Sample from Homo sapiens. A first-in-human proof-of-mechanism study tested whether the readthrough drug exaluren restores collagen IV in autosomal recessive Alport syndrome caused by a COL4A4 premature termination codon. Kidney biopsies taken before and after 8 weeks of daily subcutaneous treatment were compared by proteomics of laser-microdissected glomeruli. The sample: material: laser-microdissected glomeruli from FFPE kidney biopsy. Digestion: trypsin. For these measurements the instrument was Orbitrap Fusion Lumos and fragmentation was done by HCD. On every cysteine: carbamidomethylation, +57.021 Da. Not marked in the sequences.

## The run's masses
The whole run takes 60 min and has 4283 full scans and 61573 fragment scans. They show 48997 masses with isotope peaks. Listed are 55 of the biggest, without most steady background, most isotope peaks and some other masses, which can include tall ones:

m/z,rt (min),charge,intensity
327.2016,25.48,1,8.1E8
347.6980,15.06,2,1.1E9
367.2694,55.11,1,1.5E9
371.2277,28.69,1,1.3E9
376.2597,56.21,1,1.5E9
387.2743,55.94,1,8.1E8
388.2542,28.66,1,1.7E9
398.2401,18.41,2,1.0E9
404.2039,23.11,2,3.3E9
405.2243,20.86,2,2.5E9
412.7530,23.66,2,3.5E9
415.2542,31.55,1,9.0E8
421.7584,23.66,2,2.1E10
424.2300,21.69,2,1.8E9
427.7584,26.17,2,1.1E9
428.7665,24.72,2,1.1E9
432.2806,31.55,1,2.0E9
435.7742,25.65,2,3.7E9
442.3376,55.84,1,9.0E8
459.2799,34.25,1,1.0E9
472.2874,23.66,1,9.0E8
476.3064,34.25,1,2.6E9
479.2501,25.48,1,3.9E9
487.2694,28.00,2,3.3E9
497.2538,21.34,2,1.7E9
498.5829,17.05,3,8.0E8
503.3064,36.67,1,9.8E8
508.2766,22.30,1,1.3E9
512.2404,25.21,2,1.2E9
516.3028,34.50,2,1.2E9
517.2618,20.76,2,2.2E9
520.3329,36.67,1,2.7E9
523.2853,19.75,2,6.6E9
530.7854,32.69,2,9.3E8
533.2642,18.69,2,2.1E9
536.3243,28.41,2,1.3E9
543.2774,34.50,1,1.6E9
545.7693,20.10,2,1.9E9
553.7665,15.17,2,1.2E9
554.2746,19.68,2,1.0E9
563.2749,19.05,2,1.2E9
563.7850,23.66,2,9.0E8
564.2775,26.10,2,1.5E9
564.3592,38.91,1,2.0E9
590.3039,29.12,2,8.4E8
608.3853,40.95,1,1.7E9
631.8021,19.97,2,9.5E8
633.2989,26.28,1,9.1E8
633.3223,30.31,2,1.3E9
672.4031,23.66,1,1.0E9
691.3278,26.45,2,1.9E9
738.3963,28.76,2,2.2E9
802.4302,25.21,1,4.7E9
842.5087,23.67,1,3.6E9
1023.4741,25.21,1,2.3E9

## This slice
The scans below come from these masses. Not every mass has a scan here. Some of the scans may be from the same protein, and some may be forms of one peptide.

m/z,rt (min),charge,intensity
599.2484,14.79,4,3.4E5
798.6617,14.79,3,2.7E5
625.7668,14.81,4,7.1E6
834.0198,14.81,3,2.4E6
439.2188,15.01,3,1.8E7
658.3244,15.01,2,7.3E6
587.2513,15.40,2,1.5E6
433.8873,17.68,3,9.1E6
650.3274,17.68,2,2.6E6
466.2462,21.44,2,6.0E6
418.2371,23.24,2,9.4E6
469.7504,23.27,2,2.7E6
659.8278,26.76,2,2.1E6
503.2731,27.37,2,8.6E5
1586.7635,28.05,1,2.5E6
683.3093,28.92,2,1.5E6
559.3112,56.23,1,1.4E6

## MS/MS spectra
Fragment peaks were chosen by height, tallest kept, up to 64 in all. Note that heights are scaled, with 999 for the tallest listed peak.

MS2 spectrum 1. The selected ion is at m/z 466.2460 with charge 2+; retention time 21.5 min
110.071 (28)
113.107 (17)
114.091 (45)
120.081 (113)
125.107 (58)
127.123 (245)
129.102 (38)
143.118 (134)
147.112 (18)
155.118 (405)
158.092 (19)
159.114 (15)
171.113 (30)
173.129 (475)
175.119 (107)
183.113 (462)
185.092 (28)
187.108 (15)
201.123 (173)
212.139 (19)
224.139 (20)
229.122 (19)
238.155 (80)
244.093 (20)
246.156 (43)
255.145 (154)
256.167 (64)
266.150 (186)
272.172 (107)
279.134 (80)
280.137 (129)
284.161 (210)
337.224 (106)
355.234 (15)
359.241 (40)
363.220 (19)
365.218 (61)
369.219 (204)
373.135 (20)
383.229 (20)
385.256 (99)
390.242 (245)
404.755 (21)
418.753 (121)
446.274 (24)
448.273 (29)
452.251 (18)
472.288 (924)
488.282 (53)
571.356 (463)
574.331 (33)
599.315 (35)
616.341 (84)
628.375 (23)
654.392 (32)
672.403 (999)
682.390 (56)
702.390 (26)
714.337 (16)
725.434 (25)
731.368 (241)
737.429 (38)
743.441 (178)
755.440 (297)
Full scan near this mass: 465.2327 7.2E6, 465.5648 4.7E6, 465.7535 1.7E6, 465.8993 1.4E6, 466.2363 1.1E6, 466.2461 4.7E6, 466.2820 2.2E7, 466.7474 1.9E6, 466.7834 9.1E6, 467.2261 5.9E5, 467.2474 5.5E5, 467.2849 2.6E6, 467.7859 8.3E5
Fragment assignments:
  173.129 a2
  183.113 b2-H2O
  731.368 y6
  201.123 b2
  175.119 y1
  616.341 y5
  488.282 y4
  246.156 y2
  359.241 y3
  599.315 y5-NH3
  373.135 int DQE
  158.092 y1-NH3
  714.337 y6-NH3
Top candidate: SLDQEIAR (high)

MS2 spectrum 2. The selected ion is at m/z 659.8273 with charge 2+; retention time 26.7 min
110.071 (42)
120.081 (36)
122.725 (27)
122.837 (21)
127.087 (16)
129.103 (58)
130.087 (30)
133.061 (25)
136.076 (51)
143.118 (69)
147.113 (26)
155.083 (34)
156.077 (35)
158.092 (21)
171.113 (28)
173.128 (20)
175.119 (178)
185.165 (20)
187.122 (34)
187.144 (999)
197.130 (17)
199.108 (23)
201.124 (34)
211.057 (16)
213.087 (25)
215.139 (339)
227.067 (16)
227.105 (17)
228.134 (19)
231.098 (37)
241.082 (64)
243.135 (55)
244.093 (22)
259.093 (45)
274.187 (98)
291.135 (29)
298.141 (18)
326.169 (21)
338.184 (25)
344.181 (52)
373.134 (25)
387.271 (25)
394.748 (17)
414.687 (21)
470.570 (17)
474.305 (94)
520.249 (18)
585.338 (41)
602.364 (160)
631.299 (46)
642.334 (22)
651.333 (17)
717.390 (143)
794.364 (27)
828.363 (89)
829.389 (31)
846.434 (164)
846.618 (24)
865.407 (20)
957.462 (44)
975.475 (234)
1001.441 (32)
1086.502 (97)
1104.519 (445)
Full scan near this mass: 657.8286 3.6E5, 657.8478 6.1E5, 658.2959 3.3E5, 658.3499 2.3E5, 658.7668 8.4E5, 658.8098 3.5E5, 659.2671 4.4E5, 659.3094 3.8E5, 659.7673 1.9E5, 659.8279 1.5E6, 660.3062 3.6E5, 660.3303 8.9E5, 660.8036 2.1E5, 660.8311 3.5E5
Fragment assignments:
  187.144 a2
  1104.519 y9
  215.139 b2
  975.475 y8
  175.119 y1
  846.434 y7
  602.364 y5
  717.390 y6
  274.187 y2
  1086.502 y9-H2O
  474.305 y4
  241.082 int EE-H2O
  243.135 int LE
  344.181 b3
  259.093 int EE
  957.462 y8-H2O
  585.338 y5-NH3
  231.098 int EE-CO
  201.124 int SI
  373.134 int EDQ
  387.271 y3
  244.093 int DQ
  326.169 b3-H2O
  158.092 y1-NH3
  173.128 int SI-CO
  197.130 b2-H2O
Top candidate: TLEEEDQSIVR (high)

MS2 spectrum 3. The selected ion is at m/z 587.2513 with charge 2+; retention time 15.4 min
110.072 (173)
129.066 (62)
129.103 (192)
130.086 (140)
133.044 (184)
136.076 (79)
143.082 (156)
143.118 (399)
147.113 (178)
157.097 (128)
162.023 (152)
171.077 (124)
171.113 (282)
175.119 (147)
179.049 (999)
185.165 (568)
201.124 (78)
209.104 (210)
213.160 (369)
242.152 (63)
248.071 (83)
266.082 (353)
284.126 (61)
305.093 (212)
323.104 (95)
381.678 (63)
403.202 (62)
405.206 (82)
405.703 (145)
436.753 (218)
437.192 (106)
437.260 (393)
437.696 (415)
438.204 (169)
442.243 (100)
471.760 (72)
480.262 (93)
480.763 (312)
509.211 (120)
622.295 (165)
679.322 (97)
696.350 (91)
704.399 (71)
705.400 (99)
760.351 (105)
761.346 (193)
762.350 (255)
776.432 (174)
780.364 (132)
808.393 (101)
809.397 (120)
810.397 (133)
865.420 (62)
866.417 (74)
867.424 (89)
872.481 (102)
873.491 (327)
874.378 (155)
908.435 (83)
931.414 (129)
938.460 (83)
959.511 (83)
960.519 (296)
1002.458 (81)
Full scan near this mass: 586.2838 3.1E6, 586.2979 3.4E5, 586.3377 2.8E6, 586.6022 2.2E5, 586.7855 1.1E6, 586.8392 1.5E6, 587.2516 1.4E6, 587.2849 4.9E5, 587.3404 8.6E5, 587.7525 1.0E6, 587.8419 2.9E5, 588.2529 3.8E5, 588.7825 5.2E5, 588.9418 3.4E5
Fragment assignments:
  179.049 y1
  266.082 y2
  762.350 b8-H2O
  305.093 y3-H2O
  209.104 b2
  133.044 immonium C(cam)
  110.072 immonium H
  622.295 b6
  780.364 b8
  509.211 b5
  679.322 b7
  323.104 y3
  248.071 y2-H2O
  908.435 b10
  381.678 b8-H2O^2+
Top candidate: AHGQDLGTAGSC (high)

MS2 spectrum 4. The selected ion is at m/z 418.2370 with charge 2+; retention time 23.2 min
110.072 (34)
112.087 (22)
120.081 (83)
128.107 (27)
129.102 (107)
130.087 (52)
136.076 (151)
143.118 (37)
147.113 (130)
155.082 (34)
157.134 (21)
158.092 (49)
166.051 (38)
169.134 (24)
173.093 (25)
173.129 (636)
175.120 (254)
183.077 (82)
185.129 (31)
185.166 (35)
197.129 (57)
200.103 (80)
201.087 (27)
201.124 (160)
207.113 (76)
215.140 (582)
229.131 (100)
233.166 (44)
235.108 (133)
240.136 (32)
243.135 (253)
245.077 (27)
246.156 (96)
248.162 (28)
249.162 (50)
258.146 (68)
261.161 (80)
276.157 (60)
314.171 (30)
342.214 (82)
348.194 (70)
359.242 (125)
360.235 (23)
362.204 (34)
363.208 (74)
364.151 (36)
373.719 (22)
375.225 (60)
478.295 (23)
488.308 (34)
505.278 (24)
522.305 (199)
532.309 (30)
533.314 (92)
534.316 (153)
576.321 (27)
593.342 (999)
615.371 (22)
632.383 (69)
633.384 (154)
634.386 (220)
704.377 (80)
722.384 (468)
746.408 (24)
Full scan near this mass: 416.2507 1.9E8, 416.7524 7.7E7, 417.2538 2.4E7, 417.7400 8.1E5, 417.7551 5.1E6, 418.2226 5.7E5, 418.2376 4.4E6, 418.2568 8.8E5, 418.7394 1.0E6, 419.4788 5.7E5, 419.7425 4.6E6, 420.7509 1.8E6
Fragment assignments:
  593.342 y5
  215.140 a2
  722.384 y6
  175.120 y1
  243.135 b2
  522.305 y4
  136.076 immonium Y
  235.108 int AY
  359.242 y3
  229.131 y2-NH3
  246.156 y2
  183.077 int EA-H2O
  342.214 y3-NH3
  704.377 y6-H2O
  207.113 int AY-CO
  348.194 int AYL
  158.092 y1-NH3
  364.151 int EAY
  185.129 int LA
  314.171 b3
  576.321 y5-NH3
  201.087 int EA
  173.093 int EA-CO
  505.278 y4-NH3
  112.087 immonium R-NH3
  157.134 int LA-CO
Top candidate: LEAYLAR (high)

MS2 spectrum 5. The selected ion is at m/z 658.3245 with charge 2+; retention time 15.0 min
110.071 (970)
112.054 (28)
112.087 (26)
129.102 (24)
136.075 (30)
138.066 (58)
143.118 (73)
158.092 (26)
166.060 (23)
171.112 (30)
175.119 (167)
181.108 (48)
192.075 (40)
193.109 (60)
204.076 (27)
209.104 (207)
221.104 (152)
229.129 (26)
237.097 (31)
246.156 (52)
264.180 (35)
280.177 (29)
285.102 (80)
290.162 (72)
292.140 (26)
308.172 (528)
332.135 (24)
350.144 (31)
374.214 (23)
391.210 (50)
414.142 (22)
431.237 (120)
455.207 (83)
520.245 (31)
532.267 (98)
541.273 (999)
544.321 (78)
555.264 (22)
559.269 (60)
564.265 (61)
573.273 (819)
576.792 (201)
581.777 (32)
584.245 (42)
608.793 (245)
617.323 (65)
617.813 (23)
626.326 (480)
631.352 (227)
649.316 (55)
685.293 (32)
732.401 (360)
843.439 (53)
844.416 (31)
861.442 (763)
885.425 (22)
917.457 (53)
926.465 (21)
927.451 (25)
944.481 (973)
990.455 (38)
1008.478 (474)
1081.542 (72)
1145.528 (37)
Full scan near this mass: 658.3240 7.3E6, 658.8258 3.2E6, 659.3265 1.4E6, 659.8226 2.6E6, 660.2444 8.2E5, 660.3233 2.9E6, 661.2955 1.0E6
Fragment assignments:
  541.273 y10-CH4SO^2+
  944.481 y9-CH4SO
  110.071 immonium H
  573.273 y10^2+
  861.442 y8
  308.172 b3
  626.326 prec-CH4SO^2+
  1008.478 y9
  732.401 y7
  608.793 y11^2+
  631.352 y6
  209.104 int AH
  576.792 y11-CH4SO^2+
  175.119 y1
  431.237 y4
  455.207 b4
  285.102 int HM(+15.99)
  544.321 y5
  143.118 a2
  290.162 b3-H2O
  1081.542 y10-CH4SO
  564.265 y10-H2O^2+
  649.316 prec-H2O^2+
  843.439 y8-H2O
  246.156 y2
  391.210 b4-CH4SO
  181.108 int AH-CO
  584.245 b5
  1145.528 y10
  685.293 b6
  844.416 y8-NH3
  171.112 b2
  280.177 a3
  158.092 y1-NH3
  112.087 immonium R-NH3
  229.129 y2-NH3
  374.214 y3
  414.142 int HM(+15.99)E
Top candidate: VAHM(+15.99)ETSLGQAR (high)

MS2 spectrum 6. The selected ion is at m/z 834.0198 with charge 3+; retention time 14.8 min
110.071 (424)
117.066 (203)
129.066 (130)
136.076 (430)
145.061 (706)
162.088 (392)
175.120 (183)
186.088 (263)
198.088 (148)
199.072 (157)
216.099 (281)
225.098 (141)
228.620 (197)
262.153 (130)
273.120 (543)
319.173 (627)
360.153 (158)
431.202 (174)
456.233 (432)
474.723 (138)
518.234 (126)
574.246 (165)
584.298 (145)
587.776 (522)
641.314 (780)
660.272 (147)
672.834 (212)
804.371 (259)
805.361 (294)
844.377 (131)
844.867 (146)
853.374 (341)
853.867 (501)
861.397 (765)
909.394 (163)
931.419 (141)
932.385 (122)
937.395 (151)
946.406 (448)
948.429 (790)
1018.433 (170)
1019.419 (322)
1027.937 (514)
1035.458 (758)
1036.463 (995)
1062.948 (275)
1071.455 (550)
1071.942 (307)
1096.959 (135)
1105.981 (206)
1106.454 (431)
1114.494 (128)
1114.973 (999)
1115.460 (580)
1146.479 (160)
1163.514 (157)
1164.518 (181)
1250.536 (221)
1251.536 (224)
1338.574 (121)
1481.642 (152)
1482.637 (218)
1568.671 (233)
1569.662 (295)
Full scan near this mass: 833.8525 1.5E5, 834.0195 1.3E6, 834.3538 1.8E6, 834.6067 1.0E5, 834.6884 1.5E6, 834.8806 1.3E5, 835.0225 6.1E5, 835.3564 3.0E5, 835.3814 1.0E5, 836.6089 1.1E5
Fragment assignments:
  948.429 y9
  641.314 y6
  861.397 y8
  1035.458 y10
  145.061 b2
  319.173 y3
  273.120 b3
  456.233 y4
  1106.454 b11
  136.076 immonium Y
  110.071 immonium H
  853.374 y17^2+
  1019.419 b10
  1569.662 y16 13C
  216.099 int QS
  186.088 int GQ
  804.371 y7
  1568.671 y16
  1250.536 prec^2+
  1482.637 y15 13C
  117.066 a2
  228.620 y4^2+
  175.120 y1
  1164.518 y11 13C
  431.202 y8^2+
  1018.433 y10-NH3
  360.153 b4
  1163.514 y11
  1481.642 y15
  937.395 y19-NH3^2+
  198.088 int QS-H2O
  660.272 b14-H2O^2+
  584.298 y5
  225.098 int HS
  474.723 y9^2+
  844.377 y8-NH3
  262.153 y2
  518.234 y10^2+
  932.385 b9
Top candidate: SGQSSYGQHSSGSSQSSGYGQHGSR (high)

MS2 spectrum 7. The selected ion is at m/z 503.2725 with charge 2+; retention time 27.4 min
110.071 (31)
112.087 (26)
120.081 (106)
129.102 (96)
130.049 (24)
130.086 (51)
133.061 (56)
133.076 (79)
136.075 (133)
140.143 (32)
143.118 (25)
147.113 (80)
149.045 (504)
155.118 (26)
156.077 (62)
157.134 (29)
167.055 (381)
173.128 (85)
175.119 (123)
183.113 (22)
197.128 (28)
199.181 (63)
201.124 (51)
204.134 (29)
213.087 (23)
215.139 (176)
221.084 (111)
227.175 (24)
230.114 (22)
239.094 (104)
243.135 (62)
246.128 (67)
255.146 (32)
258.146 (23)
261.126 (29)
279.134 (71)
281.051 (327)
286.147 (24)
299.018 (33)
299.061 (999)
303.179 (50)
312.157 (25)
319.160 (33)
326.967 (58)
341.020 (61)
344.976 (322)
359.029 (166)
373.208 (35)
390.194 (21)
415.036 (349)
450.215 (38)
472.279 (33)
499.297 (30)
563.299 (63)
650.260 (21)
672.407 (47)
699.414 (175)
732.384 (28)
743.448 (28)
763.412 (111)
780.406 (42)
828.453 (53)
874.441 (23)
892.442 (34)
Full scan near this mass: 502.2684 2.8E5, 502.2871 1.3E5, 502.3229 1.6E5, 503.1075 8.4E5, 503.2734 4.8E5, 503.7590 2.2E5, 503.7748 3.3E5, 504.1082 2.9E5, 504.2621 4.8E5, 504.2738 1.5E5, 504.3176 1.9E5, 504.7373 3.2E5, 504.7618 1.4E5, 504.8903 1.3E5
Fragment assignments:
  215.139 a2
  699.414 y6-CH4SO
  175.119 y1
  763.412 y6
  563.299 y4
  243.135 b2
  303.179 y2
  450.215 y3
  373.208 y6-H2O^2+
  499.297 y4-CH4SO
  112.087 immonium R-NH3
  312.157 b3-H2O
  286.147 y2-NH3
  874.441 y7-H2O
Top candidate: LESLLM(+15.99)QR (fairly high)

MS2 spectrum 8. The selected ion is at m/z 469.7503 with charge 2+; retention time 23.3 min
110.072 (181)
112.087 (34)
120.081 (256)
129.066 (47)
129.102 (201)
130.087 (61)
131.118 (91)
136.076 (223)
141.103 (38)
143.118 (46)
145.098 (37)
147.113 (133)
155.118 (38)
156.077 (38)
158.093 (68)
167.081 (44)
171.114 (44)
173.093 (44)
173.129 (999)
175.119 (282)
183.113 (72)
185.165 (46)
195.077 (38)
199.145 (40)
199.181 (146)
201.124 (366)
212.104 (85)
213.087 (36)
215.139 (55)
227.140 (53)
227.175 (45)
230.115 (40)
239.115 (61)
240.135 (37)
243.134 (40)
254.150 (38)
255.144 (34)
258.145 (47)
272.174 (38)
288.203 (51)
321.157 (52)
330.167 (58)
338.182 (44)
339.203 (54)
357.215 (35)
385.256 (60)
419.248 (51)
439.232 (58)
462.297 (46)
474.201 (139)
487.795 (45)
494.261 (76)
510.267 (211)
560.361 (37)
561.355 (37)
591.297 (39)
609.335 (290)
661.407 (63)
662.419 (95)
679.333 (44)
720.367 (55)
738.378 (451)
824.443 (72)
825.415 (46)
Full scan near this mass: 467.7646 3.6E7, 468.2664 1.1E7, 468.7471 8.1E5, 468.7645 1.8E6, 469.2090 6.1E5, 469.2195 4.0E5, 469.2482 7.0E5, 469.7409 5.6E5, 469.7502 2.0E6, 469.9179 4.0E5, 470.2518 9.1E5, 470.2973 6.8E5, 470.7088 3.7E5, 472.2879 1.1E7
Fragment assignments:
  173.129 a2
  738.378 y6
  201.124 b2
  609.335 y5
  175.119 y1
  136.076 immonium Y
  510.267 y4
  183.113 b2-H2O
  158.093 y1-NH3
  439.232 y3
  330.167 b3
  215.139 int LE-CO
  720.367 y6-H2O
  321.157 y2-NH3
  143.118 int VA-CO
  338.182 y2
  171.114 int VA
  173.093 int AT
  243.134 int LE
  145.098 int AT-CO
  112.087 immonium R-NH3
Top candidate: SLEVATYR (high)

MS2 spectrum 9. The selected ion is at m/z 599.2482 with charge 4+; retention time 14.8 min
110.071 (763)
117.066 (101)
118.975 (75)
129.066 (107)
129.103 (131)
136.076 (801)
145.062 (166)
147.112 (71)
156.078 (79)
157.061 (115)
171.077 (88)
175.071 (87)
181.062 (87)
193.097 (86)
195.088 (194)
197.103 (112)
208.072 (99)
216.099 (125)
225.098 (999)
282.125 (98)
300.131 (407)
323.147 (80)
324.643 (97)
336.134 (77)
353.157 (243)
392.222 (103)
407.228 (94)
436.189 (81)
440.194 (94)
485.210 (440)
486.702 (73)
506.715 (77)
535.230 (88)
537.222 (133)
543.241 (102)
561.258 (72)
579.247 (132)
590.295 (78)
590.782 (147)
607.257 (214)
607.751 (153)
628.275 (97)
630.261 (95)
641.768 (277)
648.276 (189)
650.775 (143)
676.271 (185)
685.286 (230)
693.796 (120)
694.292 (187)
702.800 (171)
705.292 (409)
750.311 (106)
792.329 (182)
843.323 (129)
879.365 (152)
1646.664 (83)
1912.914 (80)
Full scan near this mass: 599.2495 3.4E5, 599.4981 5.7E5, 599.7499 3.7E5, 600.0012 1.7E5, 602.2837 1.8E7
Fragment assignments:
  225.098 b2
  136.076 immonium Y
  110.071 immonium H
  485.210 y5
  705.292 y7
  300.131 y3
  641.768 b13-H2O^2+
  353.157 b3
  685.286 b14-H2O^2+
  607.257 b12^2+
  195.088 int HG
  648.276 y6
  694.292 b14^2+
  792.329 y8
  145.062 y2-H2O
  879.365 y9
  650.775 b13^2+
  216.099 int QS
  157.061 int SS-H2O
  197.103 a2
  282.125 y3-H2O
  324.643 y6^2+
  630.261 y6-H2O
  440.194 b4
  535.230 b10^2+
  175.071 int SS
  323.147 int GQH
  336.134 b3-NH3
  506.715 b9^2+
Top candidate: SHQSSYGQHGSGSSQSSGYGQHGS (high)

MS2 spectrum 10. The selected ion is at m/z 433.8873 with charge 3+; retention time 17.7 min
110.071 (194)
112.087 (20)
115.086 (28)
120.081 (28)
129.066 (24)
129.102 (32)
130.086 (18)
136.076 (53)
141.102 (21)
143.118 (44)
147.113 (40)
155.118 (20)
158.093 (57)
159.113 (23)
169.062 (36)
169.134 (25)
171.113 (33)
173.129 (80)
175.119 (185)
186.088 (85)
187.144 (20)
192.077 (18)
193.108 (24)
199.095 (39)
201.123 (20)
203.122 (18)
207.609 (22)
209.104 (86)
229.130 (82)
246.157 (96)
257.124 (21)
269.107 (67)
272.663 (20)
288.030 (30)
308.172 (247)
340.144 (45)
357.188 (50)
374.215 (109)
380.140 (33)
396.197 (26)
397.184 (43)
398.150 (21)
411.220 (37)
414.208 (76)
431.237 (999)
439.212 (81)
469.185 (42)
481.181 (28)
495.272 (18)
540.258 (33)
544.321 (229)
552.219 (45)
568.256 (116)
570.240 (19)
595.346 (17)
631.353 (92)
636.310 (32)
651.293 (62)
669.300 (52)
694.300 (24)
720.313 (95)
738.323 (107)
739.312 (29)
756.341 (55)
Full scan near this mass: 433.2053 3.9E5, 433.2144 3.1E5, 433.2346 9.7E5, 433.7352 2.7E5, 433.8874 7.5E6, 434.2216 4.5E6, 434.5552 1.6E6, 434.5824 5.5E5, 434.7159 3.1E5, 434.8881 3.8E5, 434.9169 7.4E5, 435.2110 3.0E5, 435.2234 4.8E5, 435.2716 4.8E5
Compared with scan 5, the neutral mass is about 15.99 Da lighter. Shared peaks include scan 5's b2, b3, y1, y2, y3, y4, y5 and y6. Moved by the same mass: that scan's b4 to 439.212, b5 to 568.256, b6 to 669.300.
Fragment assignments:
  431.237 y4
  308.172 b3
  544.321 y5
  110.071 immonium H
  175.119 y1
  568.256 b5
  374.215 y3
  738.323 b7-H2O
  246.157 y2
  631.353 y6
  209.104 int AH
  186.088 int GQ
  229.130 y2-NH3
  439.212 b4
  173.129 int SL-CO
  414.208 y4-NH3
  269.107 int HM
  651.293 b6-H2O
  158.093 y1-NH3
  756.341 b7
  669.300 b6
  357.188 y3-NH3
  340.144 int AHM
  143.118 a2
  469.185 int AHME
  411.220 a4
  380.140 int HME-H2O
  171.113 b2
  540.258 a5
  207.609 y4-NH3^2+
  257.124 int GQA
  398.150 int HME
  201.123 int SL
  112.087 immonium R-NH3
  272.663 y5^2+
Top candidate: VAHMETSLGQAR (high)

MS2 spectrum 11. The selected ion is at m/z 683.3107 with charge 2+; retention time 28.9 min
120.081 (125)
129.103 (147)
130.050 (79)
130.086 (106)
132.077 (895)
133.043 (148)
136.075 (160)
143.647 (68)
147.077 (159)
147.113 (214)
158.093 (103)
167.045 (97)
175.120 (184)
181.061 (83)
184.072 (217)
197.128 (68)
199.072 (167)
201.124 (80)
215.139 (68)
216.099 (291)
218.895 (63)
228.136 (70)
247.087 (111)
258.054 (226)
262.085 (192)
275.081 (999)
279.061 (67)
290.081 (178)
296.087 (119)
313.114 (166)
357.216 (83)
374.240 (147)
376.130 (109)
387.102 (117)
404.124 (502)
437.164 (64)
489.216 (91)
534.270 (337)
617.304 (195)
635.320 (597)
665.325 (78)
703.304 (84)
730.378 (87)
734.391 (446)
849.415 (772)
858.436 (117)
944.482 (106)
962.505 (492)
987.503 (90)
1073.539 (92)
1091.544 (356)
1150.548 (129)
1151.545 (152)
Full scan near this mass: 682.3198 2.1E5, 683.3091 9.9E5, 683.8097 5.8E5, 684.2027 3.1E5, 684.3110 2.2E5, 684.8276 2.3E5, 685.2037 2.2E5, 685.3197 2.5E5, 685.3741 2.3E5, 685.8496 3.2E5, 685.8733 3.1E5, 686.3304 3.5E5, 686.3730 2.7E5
Fragment assignments:
  275.081 b2
  849.415 y7
  635.320 y5
  404.124 b3
  962.505 y8
  734.391 y6
  1091.544 y9
  534.270 y4
  258.054 b2-NH3
  147.113 y1
  617.304 y5-H2O
  262.085 int TC
  290.081 int CE
  133.043 immonium C(cam)
  374.240 y3
  129.103 y1-H2O
  387.102 b3-NH3
  247.087 a2
  376.130 a3
  130.086 y1-NH3
  944.482 y8-H2O
  1073.539 y9-H2O
  489.216 int TCNI
  357.216 y3-NH3
  201.124 int VT
  228.136 int NI
Top candidate: NCELDVTCNIK (high)

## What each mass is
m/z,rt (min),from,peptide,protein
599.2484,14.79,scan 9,SHQSSYGQHGSGSSQSSGYGQHGS,"FLG2, a contaminant"
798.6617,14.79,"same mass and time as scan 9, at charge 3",SHQSSYGQHGSGSSQSSGYGQHGS,"FLG2, a contaminant"
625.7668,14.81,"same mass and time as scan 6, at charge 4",SGQSSYGQHSSGSSQSSGYGQHGSR,"FLG2, a contaminant"
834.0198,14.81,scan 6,SGQSSYGQHSSGSSQSSGYGQHGSR,"FLG2, a contaminant"
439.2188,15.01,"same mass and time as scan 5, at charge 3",VAHM(+15.99)ETSLGQAR,NES
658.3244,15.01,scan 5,VAHM(+15.99)ETSLGQAR,NES
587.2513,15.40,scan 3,AHGQDLGTAGSC,COL4A1 (or a close relative)
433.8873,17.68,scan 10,VAHMETSLGQAR,NES
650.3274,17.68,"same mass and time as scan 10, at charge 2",VAHMETSLGQAR,NES
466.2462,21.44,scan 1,SLDQEIAR,NES
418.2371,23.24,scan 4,LEAYLAR,NES
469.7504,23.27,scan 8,SLEVATYR,NES (or a close relative)
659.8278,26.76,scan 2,TLEEEDQSIVR,NES
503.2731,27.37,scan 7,LESLLM(+15.99)QR,RIPOR1
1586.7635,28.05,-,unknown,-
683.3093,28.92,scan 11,NCELDVTCNIK,F9
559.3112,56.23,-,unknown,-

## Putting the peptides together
- Scans 1, 2, 4, 5, 8 and 10: 5 peptides of Nestin (NES, P48681). These scans cover residues 19-25, 197-208, 296-303, 724-734 and 790-797 of its 1621 residues. 1 of the peptides could also come from a close relative.
- Scans 6 and 9: 2 peptides of Filaggrin-2 (FLG2, Q5D862), a common contaminant. These scans cover residues 613-637 and 840-863 of its 2391 residues.